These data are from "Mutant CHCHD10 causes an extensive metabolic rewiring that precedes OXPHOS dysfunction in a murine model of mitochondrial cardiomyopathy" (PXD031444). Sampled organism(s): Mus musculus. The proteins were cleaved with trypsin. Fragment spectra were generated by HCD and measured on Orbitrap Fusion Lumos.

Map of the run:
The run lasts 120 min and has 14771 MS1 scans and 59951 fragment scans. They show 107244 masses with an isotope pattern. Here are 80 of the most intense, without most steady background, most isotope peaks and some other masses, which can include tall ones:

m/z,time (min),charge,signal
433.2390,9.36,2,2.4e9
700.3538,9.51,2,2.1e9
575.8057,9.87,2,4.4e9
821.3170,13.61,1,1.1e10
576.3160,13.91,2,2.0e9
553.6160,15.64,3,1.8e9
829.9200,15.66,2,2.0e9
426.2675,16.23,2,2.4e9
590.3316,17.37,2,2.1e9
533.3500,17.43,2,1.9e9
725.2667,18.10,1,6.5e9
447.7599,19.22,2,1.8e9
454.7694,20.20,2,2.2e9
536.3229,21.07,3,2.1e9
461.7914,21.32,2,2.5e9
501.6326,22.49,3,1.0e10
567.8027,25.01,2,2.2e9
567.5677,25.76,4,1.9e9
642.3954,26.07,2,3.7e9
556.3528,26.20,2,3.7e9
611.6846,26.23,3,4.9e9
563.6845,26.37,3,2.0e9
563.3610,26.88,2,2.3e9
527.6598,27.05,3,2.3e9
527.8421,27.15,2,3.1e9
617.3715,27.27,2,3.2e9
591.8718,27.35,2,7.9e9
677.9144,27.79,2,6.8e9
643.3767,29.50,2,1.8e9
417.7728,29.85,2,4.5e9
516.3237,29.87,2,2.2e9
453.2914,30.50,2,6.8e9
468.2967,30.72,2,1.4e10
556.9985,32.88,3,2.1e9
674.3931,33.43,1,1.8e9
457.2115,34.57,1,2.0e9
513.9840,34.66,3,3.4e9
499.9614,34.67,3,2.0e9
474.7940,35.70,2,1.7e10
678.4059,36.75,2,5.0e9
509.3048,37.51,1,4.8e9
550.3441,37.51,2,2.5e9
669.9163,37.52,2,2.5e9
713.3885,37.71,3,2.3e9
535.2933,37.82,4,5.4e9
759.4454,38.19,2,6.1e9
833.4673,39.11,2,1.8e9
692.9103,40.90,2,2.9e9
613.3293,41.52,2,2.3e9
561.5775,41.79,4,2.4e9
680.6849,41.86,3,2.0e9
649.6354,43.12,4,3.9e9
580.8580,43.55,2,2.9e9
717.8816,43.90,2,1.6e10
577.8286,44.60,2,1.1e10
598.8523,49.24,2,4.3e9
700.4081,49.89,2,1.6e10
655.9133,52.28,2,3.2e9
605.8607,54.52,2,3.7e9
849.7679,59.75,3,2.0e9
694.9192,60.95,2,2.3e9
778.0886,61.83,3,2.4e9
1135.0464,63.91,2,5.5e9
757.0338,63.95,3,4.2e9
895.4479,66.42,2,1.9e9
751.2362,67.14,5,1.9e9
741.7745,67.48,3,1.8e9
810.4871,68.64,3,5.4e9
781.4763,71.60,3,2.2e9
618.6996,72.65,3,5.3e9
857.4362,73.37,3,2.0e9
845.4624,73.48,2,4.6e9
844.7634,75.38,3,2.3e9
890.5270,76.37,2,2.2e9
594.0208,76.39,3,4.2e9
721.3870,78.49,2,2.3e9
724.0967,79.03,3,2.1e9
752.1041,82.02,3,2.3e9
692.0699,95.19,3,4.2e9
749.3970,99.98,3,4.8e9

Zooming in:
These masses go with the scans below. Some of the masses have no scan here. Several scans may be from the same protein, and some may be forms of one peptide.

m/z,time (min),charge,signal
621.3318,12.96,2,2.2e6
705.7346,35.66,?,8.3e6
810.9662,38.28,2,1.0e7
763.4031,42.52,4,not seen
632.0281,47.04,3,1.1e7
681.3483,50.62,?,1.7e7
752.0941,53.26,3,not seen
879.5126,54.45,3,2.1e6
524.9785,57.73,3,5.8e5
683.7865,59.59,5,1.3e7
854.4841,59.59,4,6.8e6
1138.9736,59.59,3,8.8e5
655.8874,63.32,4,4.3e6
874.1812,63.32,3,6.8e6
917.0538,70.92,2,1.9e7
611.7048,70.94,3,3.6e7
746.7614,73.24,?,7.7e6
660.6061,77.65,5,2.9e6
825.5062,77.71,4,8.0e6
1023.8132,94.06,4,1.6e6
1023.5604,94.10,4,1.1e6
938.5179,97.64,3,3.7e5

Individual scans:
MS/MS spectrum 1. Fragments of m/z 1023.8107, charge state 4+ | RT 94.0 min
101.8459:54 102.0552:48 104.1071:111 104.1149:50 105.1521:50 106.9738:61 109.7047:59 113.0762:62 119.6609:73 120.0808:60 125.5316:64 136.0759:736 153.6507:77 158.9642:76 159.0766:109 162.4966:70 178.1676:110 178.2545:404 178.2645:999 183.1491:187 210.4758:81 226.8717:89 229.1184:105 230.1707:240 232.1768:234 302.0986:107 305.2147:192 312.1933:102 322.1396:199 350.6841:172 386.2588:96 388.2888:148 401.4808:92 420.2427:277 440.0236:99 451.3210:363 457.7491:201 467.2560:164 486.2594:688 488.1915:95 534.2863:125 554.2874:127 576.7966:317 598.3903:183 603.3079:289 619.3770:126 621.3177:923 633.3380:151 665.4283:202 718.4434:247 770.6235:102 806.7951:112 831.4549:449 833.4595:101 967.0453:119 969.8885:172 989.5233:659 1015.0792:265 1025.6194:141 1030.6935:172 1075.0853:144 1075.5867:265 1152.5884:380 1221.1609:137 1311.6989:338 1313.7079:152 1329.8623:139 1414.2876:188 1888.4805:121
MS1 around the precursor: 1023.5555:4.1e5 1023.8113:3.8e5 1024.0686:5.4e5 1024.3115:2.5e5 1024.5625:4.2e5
Putative peptide: (+304.21)-DGGSPITGYLVEYQEEGDK(+304.21)DWIK(+304.21)FK(+304.21) at M+1 0.85; alternatively none of these 0.15
Identified fragments:
ion	m/z
immonium E	102.0552
immonium F	120.0808
immonium Y	136.0759
int EGD	302.0986
whole tag	305.2147
int PIT	312.1933
int TGY	322.1396
b1	420.2427
y1	451.3210
b3	534.2863
y2	598.3903
b4-H2O	603.3079
b4	621.3177
y5(2+)	665.4283
b6	831.4549
b8	989.5233
y3	1030.6935
b9	1152.5884
y5	1329.8623

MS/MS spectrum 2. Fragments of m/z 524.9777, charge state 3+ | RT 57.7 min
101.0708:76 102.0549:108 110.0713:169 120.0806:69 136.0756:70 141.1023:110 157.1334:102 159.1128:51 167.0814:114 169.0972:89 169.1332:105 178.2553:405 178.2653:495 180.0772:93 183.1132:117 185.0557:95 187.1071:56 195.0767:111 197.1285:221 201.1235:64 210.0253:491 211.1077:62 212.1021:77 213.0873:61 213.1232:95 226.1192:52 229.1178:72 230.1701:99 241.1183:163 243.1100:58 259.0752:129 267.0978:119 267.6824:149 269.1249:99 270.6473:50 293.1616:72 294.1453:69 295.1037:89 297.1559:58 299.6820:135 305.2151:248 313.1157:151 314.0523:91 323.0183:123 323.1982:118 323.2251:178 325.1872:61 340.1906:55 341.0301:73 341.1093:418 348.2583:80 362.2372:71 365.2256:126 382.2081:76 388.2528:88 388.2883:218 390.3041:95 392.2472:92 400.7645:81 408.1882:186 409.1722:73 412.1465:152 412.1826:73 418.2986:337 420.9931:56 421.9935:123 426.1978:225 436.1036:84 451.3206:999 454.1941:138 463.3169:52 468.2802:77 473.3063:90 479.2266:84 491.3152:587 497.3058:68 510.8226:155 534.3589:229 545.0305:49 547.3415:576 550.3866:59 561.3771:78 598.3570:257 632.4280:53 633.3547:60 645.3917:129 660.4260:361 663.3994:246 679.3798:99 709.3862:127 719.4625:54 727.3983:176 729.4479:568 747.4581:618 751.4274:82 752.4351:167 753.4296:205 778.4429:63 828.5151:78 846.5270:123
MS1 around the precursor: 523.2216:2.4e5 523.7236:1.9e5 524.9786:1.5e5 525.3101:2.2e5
Putative peptide: (+304.21)-IELSVEM(+15.99)K(+304.21) 0.99
Identified fragments:
ion	m/z
immonium E	102.0549
y2-CH4SO(2+)	267.6824
y2(2+)	299.6820
whole tag	305.2151
a1	390.3041
b1	418.2986
y1	451.3206
y2-CH4SO	534.3589
b2	547.3415
y2	598.3570
a3	632.4280
b3	660.4260
y3-CH4SO	663.3994
y3-H2O	709.3862
a4	719.4625
y3	727.3983
b4-H2O	729.4479
b4	747.4581
b5-H2O	828.5151
b5	846.5270

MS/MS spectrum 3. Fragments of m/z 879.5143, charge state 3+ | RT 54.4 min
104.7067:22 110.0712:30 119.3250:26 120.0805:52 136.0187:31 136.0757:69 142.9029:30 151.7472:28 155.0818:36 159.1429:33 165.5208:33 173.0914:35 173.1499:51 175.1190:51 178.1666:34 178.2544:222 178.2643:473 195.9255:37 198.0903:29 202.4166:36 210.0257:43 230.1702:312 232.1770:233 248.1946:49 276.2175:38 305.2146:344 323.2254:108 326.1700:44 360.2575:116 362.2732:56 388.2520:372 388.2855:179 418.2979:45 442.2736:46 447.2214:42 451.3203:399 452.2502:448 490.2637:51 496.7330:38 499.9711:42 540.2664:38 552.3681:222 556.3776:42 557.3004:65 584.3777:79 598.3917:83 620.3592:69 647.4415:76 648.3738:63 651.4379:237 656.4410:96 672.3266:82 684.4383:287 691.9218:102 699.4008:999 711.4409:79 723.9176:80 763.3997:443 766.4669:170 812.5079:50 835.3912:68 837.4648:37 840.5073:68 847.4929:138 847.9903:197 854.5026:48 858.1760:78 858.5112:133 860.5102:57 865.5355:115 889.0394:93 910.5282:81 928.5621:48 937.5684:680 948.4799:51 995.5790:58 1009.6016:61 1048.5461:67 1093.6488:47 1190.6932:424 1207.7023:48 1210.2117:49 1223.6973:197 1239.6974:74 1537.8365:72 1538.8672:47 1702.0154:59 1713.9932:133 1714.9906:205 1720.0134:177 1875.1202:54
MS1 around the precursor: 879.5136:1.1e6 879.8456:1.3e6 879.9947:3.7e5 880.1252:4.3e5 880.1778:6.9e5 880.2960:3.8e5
Putative peptide: (+304.21)-M(+15.99)PVDPPGK(+304.21)PEVVDVTK(+304.21) 0.99
Identified fragments:
ion	m/z
whole tag	305.2146
int PEV	326.1700
y1	451.3203
b1	452.2502
int PEVVD	540.2664
y2	552.3681
b3-CH4SO	584.3777
b3	648.3738
y3	651.4379
int PPGK(+304.21)	684.4383
b4-CH4SO	699.4008
b8(2+)	723.9176
b4	763.3997
y4	766.4669
y10(2+)	840.5073
precursor-CH4SO(3+)	858.1760
precursor-CH4SO(3+) 13C	858.5112
y5	865.5355
y11(2+)	889.0394
int PPGK(+304.21)PE	910.5282
y12-H2O(2+)	928.5621
y12(2+)	937.5684
y7	1093.6488
y8	1190.6932

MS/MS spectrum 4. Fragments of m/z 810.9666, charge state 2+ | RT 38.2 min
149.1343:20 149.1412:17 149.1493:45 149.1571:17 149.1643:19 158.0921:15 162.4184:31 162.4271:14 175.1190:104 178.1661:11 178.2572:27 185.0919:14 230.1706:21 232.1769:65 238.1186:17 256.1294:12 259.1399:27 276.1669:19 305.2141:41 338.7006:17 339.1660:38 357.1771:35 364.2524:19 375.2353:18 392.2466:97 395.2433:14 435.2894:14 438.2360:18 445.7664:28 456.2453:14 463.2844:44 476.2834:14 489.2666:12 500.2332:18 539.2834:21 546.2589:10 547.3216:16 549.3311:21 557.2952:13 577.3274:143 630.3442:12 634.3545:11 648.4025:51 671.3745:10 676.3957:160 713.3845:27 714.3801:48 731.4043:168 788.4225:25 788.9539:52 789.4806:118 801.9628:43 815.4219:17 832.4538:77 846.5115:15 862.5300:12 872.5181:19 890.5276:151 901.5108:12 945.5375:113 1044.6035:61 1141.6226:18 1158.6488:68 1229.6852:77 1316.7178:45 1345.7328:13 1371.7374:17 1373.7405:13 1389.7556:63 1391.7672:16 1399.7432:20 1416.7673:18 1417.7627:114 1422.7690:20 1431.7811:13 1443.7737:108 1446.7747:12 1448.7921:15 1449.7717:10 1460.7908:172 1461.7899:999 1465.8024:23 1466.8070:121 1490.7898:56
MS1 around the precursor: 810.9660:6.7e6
Putative peptide: (+304.21)-SANVLTPSATVTR 0.99
Identified fragments:
ion	m/z
y1-NH3	158.0921
y1	175.1190
int PSA-H2O	238.1186
int PSA	256.1294
y2-NH3	259.1399
y2	276.1669
whole tag	305.2141
int TPSA	357.1771
a1	364.2524
y3	375.2353
b1	392.2466
a2	435.2894
int PSATV	456.2453
b2	463.2844
y4	476.2834
y5	547.3216
a3	549.3311
int PSATVT	557.2952
b3	577.3274
y6	634.3545
a4	648.4025
b4	676.3957
y7-NH3	714.3801
y7	731.4043
b5	789.4806
precursor-H2O(2+)	801.9628
y8-NH3	815.4219
y8	832.4538
a6	862.5300
b6-H2O	872.5181
b6	890.5276
y9	945.5375
y10	1044.6035
y11-NH3	1141.6226
y11	1158.6488
y12	1229.6852

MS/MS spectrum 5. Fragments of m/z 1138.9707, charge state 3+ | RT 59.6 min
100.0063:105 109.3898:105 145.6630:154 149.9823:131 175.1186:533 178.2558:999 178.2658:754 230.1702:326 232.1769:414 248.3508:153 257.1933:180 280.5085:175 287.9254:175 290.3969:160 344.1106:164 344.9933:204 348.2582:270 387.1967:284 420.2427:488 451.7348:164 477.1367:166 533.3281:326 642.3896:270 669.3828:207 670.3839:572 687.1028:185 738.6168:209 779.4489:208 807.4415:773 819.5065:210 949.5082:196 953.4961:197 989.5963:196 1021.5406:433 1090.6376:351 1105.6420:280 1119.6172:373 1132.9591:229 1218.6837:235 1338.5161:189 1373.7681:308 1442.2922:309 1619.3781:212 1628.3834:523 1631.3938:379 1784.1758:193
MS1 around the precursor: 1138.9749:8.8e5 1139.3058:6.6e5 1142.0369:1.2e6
Putative peptide: (+304.21)-DLHHVDVDK(+304.21)TEVSLVWNK(+304.21)PDR 0.99
Identified fragments:
ion	m/z
y1	175.1186
y3	387.1967
b1	420.2427
b2	533.3281
a3	642.3896
b3	670.3839
a4	779.4489
b4	807.4415
y4	819.5065
b11(2+)	949.5082
b6	1021.5406
y13(2+)	1090.6376
y6	1119.6172
precursor-H2O(3+)	1132.9591
y7	1218.6837

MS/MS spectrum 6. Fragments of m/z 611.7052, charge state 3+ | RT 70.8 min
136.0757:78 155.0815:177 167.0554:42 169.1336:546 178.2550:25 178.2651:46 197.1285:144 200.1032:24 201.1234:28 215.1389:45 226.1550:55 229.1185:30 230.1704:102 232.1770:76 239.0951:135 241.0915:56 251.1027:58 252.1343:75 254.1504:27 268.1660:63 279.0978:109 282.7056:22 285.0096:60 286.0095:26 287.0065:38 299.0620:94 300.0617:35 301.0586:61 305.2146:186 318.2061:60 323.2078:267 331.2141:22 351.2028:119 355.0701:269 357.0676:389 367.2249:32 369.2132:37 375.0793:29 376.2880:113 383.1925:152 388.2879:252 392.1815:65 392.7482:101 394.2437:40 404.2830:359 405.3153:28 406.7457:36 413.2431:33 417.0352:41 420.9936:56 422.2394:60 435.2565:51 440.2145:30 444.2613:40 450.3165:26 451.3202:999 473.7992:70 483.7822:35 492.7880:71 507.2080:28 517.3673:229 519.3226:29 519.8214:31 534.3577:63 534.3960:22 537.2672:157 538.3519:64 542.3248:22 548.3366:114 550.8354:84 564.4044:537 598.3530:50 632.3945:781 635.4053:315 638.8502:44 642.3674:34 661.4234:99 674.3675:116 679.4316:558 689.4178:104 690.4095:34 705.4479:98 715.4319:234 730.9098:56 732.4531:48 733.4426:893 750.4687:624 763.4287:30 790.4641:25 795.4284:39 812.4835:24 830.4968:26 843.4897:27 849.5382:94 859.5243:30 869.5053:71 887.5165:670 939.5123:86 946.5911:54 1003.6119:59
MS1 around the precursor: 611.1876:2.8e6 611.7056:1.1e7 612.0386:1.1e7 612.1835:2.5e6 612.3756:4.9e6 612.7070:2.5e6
Putative peptide: (+304.21)-VLDTPGPVADLK(+304.21) 0.99
Identified fragments:
ion	m/z
int PG	155.0815
int PV-CO	169.1336
int PV	197.1285
int LD-CO	201.1234
int LD	229.1185
int PGP	252.1343
int GPV	254.1504
int PVA	268.1660
y2(2+)	282.7056
whole tag	305.2146
y3-H2O(2+)	331.2141
int PGPV	351.2028
y4-NH3(2+)	367.2249
a1	376.2880
int PVAD	383.1925
b1	404.2830
int PGPVA	422.2394
y1	451.3202
y6(2+)	473.7992
b2	517.3673
int PGPVAD	537.2672
y8-NH3(2+)	542.3248
y8(2+)	550.8354
y2	564.4044
b3	632.3945
y3-H2O	661.4234
y3	679.4316
a4	705.4479
b4-H2O	715.4319
y4-H2O	732.4531
b4	733.4426
y4	750.4687
b5-H2O	812.4835
b5	830.4968
y5	849.5382
a6	859.5243
b6-H2O	869.5053
b6	887.5165
y6	946.5911
y7	1003.6119

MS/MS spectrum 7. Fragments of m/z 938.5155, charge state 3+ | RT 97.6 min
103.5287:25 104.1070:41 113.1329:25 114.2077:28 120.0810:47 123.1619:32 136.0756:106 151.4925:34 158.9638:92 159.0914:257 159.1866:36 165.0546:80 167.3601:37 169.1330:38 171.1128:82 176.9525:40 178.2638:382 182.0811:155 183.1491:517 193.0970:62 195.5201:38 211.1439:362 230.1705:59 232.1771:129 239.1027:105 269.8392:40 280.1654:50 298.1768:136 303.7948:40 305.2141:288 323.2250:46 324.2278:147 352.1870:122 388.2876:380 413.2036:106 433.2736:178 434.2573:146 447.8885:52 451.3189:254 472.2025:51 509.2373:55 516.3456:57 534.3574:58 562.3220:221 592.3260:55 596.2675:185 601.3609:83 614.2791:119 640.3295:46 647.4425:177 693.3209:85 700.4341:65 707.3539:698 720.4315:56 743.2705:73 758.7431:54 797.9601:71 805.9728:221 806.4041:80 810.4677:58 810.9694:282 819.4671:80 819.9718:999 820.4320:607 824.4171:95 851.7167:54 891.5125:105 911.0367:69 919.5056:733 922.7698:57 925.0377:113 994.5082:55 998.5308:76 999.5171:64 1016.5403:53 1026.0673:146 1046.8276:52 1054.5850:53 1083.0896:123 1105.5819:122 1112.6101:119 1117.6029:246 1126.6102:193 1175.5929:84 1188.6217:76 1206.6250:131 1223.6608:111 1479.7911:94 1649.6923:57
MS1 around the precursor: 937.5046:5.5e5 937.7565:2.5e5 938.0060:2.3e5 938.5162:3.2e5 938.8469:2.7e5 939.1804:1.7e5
Putative peptide: (+304.21)-ESADLVWTK(+304.21)PLSDGGSPILGY 0.99
Identified fragments:
ion	m/z
immonium Y	136.0756
immonium W	159.0914
int LG	171.1128
y1	182.0811
int PL-CO	183.1491
int PL	211.1439
y2	239.1027
int PLS-H2O	280.1654
int PLS	298.1768
whole tag	305.2141
int PIL	324.2278
y3	352.1870
int PLSD	413.2036
b1	434.2573
int TK(+304.21)-H2O	516.3456
int TK(+304.21)	534.3574
y5	562.3220
b3	592.3260
b4	707.3539
int WTK(+304.21)	720.4315
b9-H2O(2+)	810.9694
b9(2+)	819.9718
b5	820.4320
a6	891.5125
b6	919.5056
b11(2+)	925.0377
b13(2+)	1026.0673
b14(2+)	1054.5850
b15(2+)	1083.0896
b7	1105.5819
b16-H2O(2+)	1117.6029
b16(2+)	1126.6102
y12	1175.5929
b8-H2O	1188.6217
b8	1206.6250

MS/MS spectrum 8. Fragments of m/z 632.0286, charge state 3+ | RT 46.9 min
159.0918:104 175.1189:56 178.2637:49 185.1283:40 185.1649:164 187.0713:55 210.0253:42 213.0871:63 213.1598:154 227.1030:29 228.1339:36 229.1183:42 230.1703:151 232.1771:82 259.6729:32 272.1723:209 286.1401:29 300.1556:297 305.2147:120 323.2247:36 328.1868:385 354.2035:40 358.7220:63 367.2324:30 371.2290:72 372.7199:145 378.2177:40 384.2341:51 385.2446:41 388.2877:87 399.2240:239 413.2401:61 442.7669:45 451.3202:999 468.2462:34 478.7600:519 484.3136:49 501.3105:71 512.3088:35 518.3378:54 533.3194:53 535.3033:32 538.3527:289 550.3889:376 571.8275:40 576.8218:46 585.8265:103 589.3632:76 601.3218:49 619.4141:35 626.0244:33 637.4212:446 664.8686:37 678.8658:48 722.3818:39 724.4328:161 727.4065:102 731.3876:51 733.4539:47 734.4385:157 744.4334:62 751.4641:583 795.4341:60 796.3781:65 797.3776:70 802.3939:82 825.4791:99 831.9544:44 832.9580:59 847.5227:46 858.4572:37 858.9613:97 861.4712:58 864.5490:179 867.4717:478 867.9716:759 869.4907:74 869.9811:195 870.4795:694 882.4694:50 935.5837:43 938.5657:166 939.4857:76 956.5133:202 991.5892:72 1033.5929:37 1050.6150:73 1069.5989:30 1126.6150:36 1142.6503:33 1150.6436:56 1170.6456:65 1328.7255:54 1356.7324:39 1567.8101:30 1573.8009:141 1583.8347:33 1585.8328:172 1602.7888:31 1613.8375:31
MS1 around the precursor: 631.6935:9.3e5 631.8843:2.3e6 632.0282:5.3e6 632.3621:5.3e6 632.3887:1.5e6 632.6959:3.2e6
Putative peptide: (+304.21)-GRPEPDITWSK(+304.21) 0.99
Identified fragments:
ion	m/z
immonium W	159.0918
b2(2+)	259.6729
whole tag	305.2147
y3-NH3(2+)	354.2035
b4(2+)	372.7199
y4(2+)	413.2401
y1	451.3202
b6(2+)	478.7600
b2-NH3	501.3105
b2	518.3378
b7(2+)	535.3033
y2	538.3527
b8-H2O(2+)	576.8218
b8(2+)	585.8265
precursor-H2O(3+)	626.0244
b9(2+)	678.8658
b10(2+)	722.3818
y3	724.4328
b4-NH3	727.4065
b4	744.4334
y4	825.4791
y5	938.5657
b6-NH3	939.4857
b6	956.5133
b7	1069.5989
a8	1142.6503
y7	1150.6436
b8	1170.6456
a9	1328.7255
b9	1356.7324

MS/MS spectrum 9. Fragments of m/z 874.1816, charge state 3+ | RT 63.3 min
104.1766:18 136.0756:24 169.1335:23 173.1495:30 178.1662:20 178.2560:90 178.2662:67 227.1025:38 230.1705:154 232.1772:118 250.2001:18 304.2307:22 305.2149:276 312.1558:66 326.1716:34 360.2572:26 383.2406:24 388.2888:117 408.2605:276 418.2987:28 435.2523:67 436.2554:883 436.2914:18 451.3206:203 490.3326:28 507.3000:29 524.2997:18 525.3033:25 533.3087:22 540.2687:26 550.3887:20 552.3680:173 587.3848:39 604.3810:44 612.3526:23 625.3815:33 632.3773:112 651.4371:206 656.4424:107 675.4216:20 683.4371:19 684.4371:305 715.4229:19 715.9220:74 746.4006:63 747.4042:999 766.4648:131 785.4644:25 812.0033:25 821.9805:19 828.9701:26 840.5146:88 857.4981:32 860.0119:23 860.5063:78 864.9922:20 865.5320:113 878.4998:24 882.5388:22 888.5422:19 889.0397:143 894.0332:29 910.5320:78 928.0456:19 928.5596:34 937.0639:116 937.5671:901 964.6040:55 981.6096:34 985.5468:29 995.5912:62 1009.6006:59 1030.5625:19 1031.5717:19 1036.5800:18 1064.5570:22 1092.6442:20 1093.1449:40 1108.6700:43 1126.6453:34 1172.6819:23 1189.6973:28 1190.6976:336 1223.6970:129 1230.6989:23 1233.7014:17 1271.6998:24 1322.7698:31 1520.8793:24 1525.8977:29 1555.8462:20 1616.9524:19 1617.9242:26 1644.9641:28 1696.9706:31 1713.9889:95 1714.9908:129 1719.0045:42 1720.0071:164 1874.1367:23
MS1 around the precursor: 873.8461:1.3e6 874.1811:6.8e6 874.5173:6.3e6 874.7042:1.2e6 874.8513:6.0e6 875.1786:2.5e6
Relative to scan 3, the neutral mass is about 16.00 Da lighter. Shared peaks include that scan's y2, y3, y4, y5, y8, y10(2+), y11(2+) and y12(2+). Moved by the same mass, divided by the ion's charge: that scan's b1 to 436.2554, b3 to 632.3773, b4 to 747.4042, b8(2+) to 715.9220.
Putative peptide: (+304.21)-MPVDPPGK(+304.21)PEVVDVTK(+304.21) 0.99
Identified fragments:
ion	m/z
int PE	227.1025
whole tag	305.2149
int PVD	312.1558
int PEV	326.1716
a1	408.2605
b1	436.2554
y1	451.3206
int GK(+304.21)	490.3326
b2	533.3087
int PEVVD	540.2687
y2	552.3680
int PGK(+304.21)	587.3848
a3	604.3810
b3	632.3773
y3	651.4371
int PPGK(+304.21)	684.4371
b8(2+)	715.9220
b4	747.4042
y4	766.4648
y9(2+)	812.0033
b10(2+)	828.9701
y10(2+)	840.5146
y5	865.5320
b11(2+)	878.4998
y11(2+)	889.0397
int PPGK(+304.21)PE	910.5320
b12(2+)	928.0456
y12-H2O(2+)	928.5596
y12(2+)	937.5671
y6	964.6040
b13(2+)	985.5468
y15(2+)	1093.1449
y8-H2O	1172.6819
y8	1190.6976
y12	1874.1367

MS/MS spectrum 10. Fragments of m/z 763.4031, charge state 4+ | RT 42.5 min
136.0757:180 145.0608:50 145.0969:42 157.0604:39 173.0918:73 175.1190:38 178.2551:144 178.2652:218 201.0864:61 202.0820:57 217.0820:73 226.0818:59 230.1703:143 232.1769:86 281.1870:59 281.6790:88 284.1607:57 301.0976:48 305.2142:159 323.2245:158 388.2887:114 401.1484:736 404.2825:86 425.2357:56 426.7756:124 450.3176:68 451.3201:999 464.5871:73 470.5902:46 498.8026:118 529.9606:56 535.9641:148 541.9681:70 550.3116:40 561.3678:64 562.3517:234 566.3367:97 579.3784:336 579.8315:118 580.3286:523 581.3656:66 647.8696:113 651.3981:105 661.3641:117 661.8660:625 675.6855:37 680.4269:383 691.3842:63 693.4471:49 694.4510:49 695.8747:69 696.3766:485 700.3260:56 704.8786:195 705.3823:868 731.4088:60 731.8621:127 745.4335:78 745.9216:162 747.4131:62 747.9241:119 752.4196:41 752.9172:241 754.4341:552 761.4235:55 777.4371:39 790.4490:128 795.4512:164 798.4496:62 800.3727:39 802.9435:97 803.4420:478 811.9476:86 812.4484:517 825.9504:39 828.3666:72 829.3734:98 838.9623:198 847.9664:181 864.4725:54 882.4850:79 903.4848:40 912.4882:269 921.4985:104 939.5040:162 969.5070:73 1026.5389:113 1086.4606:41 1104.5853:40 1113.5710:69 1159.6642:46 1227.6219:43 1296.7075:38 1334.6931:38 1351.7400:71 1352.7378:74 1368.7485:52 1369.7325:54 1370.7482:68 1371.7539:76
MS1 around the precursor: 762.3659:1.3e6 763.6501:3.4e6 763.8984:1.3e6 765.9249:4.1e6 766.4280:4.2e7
Putative peptide: (+304.21)-K(+304.21)DSGYYSLTAENSSGSDTQK(+304.21) 0.99
Identified fragments:
ion	m/z
immonium Y	136.0757
int SG	145.0608
int TA-CO	145.0969
int TA	173.0918
int AE	201.0864
int NS	202.0820
int DT	217.0820
y2-NH3(2+)	281.6790
whole tag	305.2142
b2(2+)	426.7756
y1	451.3201
b4(2+)	498.8026
y2-H2O	561.3678
y2-NH3	562.3517
y2	579.3784
b5(2+)	580.3286
b6(2+)	661.8660
y3	680.4269
b7-H2O(2+)	696.3766
b7(2+)	705.3823
b8-H2O(2+)	752.9172
y4-H2O	777.4371
y4	795.4512
b9-H2O(2+)	803.4420
b9(2+)	812.4484
b10-H2O(2+)	838.9623
b10(2+)	847.9664
y5-H2O	864.4725
y5	882.4850
b11-H2O(2+)	903.4848
b11(2+)	912.4882
y6-H2O	921.4985
y6	939.5040
b12(2+)	969.5070
y7	1026.5389
y8	1113.5710
b5	1159.6642
y9	1227.6219

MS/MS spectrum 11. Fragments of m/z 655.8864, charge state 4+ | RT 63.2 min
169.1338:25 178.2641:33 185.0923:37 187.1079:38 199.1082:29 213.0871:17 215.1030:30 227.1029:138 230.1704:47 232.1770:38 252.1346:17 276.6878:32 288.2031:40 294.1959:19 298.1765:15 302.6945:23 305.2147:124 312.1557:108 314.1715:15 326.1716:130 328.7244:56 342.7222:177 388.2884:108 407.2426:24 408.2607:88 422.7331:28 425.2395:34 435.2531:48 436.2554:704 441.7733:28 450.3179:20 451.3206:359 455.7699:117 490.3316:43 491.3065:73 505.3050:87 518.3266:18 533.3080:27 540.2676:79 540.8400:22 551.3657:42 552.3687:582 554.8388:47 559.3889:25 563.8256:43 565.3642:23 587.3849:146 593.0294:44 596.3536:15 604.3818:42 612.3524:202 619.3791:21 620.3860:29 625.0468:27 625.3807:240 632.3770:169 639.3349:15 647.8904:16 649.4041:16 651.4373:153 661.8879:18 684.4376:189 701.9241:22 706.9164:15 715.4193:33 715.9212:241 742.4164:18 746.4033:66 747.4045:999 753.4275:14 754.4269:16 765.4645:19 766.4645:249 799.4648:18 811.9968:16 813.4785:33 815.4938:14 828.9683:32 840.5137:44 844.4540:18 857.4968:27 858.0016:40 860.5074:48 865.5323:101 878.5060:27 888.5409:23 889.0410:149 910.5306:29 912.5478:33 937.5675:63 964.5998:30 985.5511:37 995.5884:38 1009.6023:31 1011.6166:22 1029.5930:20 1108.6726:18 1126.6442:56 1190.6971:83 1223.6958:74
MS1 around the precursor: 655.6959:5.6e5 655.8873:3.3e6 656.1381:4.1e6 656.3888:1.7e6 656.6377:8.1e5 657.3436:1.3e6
The same neutral mass as scan 9, in a different charge state and at about the same time. Shared peaks include that scan's y4, y5, y6, y8, y9(2+), y10(2+), y11(2+) and y12(2+).
Putative peptide: (+304.21)-MPVDPPGK(+304.21)PEVVDVTK(+304.21) 0.99
Identified fragments:
ion	m/z
int DP-CO	185.0923
int VD-CO	187.1079
int PE-CO	199.1082
int DP	213.0871
int VD	215.1030
int PE	227.1029
int PPG	252.1346
y2(2+)	276.6878
whole tag	305.2147
int PVD	312.1557
int VVD	314.1715
int PEV	326.1716
a1	408.2607
int PEVV	425.2395
b1	436.2554
y1	451.3206
int GK(+304.21)	490.3316
b2	533.3080
int PEVVD	540.2676
y2	552.3687
int PGK(+304.21)	587.3849
y11(3+)	593.0294
a3	604.3818
y12(3+)	625.3807
b3	632.3770
int PEVVDV	639.3349
y3	651.4373
int PPGK(+304.21)	684.4376
b8-H2O(2+)	706.9164
b8(2+)	715.9212
b4	747.4045
y4	766.4645
y9(2+)	811.9968
int PGK(+304.21)PE	813.4785
b10(2+)	828.9683
y10(2+)	840.5137
b5	844.4540
y5	865.5323
b11(2+)	878.5060
y11(2+)	889.0410
int PPGK(+304.21)PE	910.5306
int PGK(+304.21)PEV	912.5478
y12(2+)	937.5675
y6	964.5998
b13(2+)	985.5511
y8	1190.6971

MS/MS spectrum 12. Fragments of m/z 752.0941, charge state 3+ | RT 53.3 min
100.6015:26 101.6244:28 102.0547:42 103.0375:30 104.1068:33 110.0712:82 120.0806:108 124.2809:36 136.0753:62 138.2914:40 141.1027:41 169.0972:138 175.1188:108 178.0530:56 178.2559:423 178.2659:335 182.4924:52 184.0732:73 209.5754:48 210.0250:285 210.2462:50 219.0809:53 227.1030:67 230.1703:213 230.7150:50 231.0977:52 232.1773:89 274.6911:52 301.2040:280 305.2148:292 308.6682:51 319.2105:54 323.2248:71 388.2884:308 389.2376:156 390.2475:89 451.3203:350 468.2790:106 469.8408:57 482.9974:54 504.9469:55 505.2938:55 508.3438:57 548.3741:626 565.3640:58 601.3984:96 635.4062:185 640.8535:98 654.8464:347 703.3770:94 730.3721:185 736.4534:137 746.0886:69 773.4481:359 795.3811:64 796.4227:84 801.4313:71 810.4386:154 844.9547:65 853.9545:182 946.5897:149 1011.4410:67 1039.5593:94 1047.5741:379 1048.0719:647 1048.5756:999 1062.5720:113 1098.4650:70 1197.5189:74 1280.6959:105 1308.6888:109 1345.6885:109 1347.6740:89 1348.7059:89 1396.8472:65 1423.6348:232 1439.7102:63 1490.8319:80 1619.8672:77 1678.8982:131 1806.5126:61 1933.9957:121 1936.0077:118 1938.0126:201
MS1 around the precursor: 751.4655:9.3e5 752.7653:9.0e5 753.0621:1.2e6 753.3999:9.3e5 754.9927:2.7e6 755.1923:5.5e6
Putative peptide: (+304.21)-AENRFGISEPLTSPK(+304.21) 0.99
Identified fragments:
ion	m/z
immonium E	102.0547
immonium F	120.0806
y2(2+)	274.6911
whole tag	305.2148
y1	451.3203
b2	505.2938
y2	548.3741
y3	635.4062
b9(2+)	654.8464
b10(2+)	703.3770
y4	736.4534
precursor-H2O(3+)	746.0886
b12-H2O(2+)	801.4313
b12(2+)	810.4386
b13-H2O(2+)	844.9547
b13(2+)	853.9545
y6	946.5897
a9	1280.6959
b9	1308.6888
b12	1619.8672

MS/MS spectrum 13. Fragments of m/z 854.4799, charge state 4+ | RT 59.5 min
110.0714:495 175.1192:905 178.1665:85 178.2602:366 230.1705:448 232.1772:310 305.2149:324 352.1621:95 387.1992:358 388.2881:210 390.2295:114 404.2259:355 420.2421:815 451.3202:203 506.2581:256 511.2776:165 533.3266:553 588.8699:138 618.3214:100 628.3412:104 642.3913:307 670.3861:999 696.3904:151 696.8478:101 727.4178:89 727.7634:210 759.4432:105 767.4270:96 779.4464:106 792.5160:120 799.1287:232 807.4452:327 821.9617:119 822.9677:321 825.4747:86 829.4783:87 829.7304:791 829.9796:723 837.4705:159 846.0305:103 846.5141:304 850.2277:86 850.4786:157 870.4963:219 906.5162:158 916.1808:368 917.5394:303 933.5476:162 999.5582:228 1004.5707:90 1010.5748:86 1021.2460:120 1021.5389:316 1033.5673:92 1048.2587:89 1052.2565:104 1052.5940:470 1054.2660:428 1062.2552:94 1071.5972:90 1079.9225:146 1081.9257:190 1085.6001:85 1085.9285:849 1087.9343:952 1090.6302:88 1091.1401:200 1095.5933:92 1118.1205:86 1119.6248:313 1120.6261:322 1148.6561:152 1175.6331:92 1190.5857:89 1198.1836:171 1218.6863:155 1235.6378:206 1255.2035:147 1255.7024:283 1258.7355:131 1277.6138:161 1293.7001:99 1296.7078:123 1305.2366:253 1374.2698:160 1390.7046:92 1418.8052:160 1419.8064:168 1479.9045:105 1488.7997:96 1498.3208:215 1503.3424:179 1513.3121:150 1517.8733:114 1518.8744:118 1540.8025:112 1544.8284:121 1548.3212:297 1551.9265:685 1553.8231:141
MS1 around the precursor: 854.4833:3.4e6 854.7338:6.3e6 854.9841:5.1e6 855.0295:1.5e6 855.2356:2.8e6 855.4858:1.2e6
Same neutral mass as scan 5, in a different charge state and at about the same time. Recurring here: that scan's b3, b4, b6, y1, y3, y6, y7 and y13(2+).
Putative peptide: (+304.21)-DLHHVDVDK(+304.21)TEVSLVWNK(+304.21)PDR 0.99
Identified fragments:
ion	m/z
immonium H	110.0714
y1	175.1192
whole tag	305.2149
int HVD	352.1621
y3	387.1992
b4(2+)	404.2259
b1	420.2421
b6(2+)	511.2776
b2	533.3266
b8(2+)	618.3214
a3	642.3913
b3	670.3861
y10(2+)	759.4432
a4	779.4464
b4	807.4452
b9-H2O(2+)	825.4747
precursor-NH3(4+)	850.2277
precursor-NH3(4+) 13C	850.4786
b5	906.5162
y5	933.5476
b6	1021.5389
b13-H2O(2+)	1033.5673
y13(2+)	1090.6302
y13(2+) 13C	1091.1401
y6	1119.6248
y6 13C	1120.6261
b15(2+)	1148.6561
y7	1218.6863
b8	1235.6378
y16(2+)	1255.2035
y16(2+) 13C	1255.7024
y9	1418.8052
y9 13C	1419.8064
y20(2+)	1498.3208
y10	1517.8733
y10 13C	1518.8744

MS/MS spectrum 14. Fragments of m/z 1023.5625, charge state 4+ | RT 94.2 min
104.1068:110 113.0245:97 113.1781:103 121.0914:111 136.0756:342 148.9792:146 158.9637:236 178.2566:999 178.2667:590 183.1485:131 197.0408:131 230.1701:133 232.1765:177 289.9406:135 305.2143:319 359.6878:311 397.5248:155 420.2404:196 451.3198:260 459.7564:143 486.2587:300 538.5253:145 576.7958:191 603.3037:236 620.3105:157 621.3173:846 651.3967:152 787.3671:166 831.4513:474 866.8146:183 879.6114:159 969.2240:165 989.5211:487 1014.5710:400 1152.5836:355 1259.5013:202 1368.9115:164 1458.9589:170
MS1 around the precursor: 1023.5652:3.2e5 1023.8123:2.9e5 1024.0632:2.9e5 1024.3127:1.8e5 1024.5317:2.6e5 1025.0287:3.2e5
Putative peptide: (+304.21)-DGGSPITGYLVEYQEEGDK(+304.21)DWIK(+304.21)FK(+304.21) 0.90
Identified fragments:
ion	m/z
immonium Y	136.0756
whole tag	305.2143
b1	420.2404
y1	451.3198
b4-H2O	603.3037
b4	621.3173
b6	831.4513
y13(3+)	866.8146
b8	989.5211
b9	1152.5836

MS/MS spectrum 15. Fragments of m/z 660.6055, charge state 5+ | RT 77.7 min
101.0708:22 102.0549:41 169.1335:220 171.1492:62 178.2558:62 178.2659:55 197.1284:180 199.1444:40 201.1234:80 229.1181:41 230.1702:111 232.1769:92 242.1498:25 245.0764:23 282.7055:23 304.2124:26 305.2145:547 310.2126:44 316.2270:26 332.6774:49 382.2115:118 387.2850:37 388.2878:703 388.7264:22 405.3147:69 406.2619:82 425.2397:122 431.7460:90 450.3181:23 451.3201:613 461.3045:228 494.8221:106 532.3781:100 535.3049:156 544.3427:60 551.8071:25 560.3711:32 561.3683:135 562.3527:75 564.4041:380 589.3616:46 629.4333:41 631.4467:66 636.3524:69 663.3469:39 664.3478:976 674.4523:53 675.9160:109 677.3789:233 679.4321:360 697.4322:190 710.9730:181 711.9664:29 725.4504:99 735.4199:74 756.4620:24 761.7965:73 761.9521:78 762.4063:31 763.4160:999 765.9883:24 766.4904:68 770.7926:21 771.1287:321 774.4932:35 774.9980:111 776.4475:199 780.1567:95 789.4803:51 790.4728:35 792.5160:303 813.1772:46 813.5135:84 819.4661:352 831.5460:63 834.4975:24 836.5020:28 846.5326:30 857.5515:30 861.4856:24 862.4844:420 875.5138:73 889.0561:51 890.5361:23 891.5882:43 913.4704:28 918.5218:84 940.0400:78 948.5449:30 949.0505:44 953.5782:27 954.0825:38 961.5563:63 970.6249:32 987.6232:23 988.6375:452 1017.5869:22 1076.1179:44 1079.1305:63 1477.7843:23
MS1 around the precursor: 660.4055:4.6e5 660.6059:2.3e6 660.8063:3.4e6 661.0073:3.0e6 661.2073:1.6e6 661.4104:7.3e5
Putative peptide: (+304.21)-TEEVVVK(+304.21)EDLQK(+304.21)PVLDLK(+304.21) 0.99
Identified fragments:
ion	m/z
immonium Q	101.0708
immonium E	102.0549
int PV-CO	169.1335
int VV-CO	171.1492
int PV	197.1284
int VV	199.1444
int EV-CO	201.1234
int EV	229.1181
int LQ	242.1498
int ED	245.0764
y2(2+)	282.7055
whole tag	305.2145
int PVL	310.2126
b1	406.2619
int PVLD	425.2397
y1	451.3201
y6(2+)	494.8221
int VK(+304.21)	532.3781
b2	535.3049
int K(+304.21)E-H2O	544.3427
int QK(+304.21)	561.3683
int K(+304.21)E	562.3527
y2	564.4041
int K(+304.21)PV	629.4333
int VVK(+304.21)	631.4467
a3	636.3524
b3	664.3478
int LQK(+304.21)	674.4523
int K(+304.21)ED	677.3789
y3	679.4321
b7(2+)	697.4322
y7(2+)	710.9730
a4	735.4199
b8(2+)	761.9521
b4	763.4160
y8-NH3(2+)	766.4904
b12(3+)	771.1287
y8(2+)	774.9980
int VK(+304.21)ED	776.4475
y12(3+)	780.1567
int DLQK(+304.21)	789.4803
y4	792.5160
y13(3+)	813.1772
y13(3+) 13C	813.5135
b9(2+)	819.4661
y9(2+)	831.5460
b14(3+)	836.5020
b5	862.4844
y10(2+)	889.0561
y5	891.5882
b11(2+)	940.0400
y11(2+)	953.5782
y11(2+) 13C	954.0825
b6	961.5563
y6-H2O	970.6249
y6	988.6375

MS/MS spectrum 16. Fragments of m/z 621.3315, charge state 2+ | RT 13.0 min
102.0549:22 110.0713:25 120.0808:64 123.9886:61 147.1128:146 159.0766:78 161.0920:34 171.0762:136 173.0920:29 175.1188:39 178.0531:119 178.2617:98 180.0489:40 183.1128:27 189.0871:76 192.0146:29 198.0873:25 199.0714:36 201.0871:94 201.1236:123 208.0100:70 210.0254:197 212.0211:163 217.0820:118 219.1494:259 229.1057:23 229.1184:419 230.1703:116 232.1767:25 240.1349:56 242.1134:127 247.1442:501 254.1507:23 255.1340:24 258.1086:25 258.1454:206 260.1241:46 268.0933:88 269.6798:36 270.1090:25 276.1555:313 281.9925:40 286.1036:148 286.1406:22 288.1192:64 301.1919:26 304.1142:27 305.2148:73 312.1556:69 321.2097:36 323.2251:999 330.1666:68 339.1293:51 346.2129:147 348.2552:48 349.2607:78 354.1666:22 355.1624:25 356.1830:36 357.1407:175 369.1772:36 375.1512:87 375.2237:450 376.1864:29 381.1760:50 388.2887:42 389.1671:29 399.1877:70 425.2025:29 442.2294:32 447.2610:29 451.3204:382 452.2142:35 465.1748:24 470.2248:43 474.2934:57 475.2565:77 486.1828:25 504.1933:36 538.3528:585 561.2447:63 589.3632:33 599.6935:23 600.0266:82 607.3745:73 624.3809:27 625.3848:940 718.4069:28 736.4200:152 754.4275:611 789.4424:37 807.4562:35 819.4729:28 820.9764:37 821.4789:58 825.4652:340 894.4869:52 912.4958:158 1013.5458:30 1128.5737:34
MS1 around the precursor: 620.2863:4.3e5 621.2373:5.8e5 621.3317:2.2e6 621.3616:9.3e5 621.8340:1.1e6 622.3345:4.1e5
Putative peptide: IDTSAESSK(+304.21) 0.99
Identified fragments:
ion	m/z
immonium E	102.0549
a2	201.1236
b2	229.1184
int TSA-H2O	242.1134
int TSA	260.1241
int SAE-H2O	270.1090
int DTS-H2O	286.1036
int SAE	288.1192
int DTS	304.1142
whole tag	305.2148
b3-H2O	312.1556
b3	330.1666
int DTSA	375.1512
int TSAE	389.1671
b4-H2O	399.1877
y1	451.3204
b5-H2O	470.2248
y2	538.3528
y3-H2O	607.3745
y3	625.3848
y4-H2O	736.4200
y4	754.4275
y5-H2O	807.4562
y5	825.4652
y6-H2O	894.4869
y6	912.4958
y7	1013.5458
y8	1128.5737

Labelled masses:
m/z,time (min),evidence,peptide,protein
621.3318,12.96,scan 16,IDTSAESSK(+304.21),Ttn
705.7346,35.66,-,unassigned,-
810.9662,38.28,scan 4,(+304.21)-SANVLTPSATVTR,Ttn
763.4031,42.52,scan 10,(+304.21)-K(+304.21)DSGYYSLTAENSSGSDTQK(+304.21),Ttn
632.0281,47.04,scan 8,(+304.21)-GRPEPDITWSK(+304.21),Ttn
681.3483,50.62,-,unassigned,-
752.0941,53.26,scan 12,(+304.21)-AENRFGISEPLTSPK(+304.21),Ttn
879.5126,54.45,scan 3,(+304.21)-M(+15.99)PVDPPGK(+304.21)PEVVDVTK(+304.21),Ttn
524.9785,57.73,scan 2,(+304.21)-IELSVEM(+15.99)K(+304.21),Ttn
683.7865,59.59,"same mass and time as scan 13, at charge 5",(+304.21)-DLHHVDVDK(+304.21)TEVSLVWNK(+304.21)PDR,Ttn
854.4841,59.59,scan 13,(+304.21)-DLHHVDVDK(+304.21)TEVSLVWNK(+304.21)PDR,Ttn
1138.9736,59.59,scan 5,(+304.21)-DLHHVDVDK(+304.21)TEVSLVWNK(+304.21)PDR,Ttn
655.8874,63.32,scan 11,(+304.21)-MPVDPPGK(+304.21)PEVVDVTK(+304.21),Ttn
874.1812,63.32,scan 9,(+304.21)-MPVDPPGK(+304.21)PEVVDVTK(+304.21),Ttn
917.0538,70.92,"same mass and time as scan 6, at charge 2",(+304.21)-VLDTPGPVADLK(+304.21),Ttn
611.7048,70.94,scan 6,(+304.21)-VLDTPGPVADLK(+304.21),Ttn
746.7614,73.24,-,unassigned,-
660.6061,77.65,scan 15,(+304.21)-TEEVVVK(+304.21)EDLQK(+304.21)PVLDLK(+304.21),Ttn
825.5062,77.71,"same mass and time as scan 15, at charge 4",(+304.21)-TEEVVVK(+304.21)EDLQK(+304.21)PVLDLK(+304.21),Ttn
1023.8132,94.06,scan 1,(+304.21)-DGGSPITGYLVEYQEEGDK(+304.21)DWIK(+304.21)FK(+304.21) at M+1,Ttn
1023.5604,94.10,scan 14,(+304.21)-DGGSPITGYLVEYQEEGDK(+304.21)DWIK(+304.21)FK(+304.21),Ttn
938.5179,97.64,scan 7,(+304.21)-ESADLVWTK(+304.21)PLSDGGSPILGY,Ttn

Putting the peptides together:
- Scans 1, 2, 3, 4, 5, 6, 7, 8, 9, 10, 11, 12, 13, 14, 15 and 16: 12 peptides of Titin (Ttn, A2ASS6). These scans cover residues 19204-19249, 19607-19627, 19723-19733, 19978-19995, 20041-20049, 20136-20148, 20484-20495, 20753-20772, 20857-20871, 20977-20992 and 21084-21091 of its 35213 residues.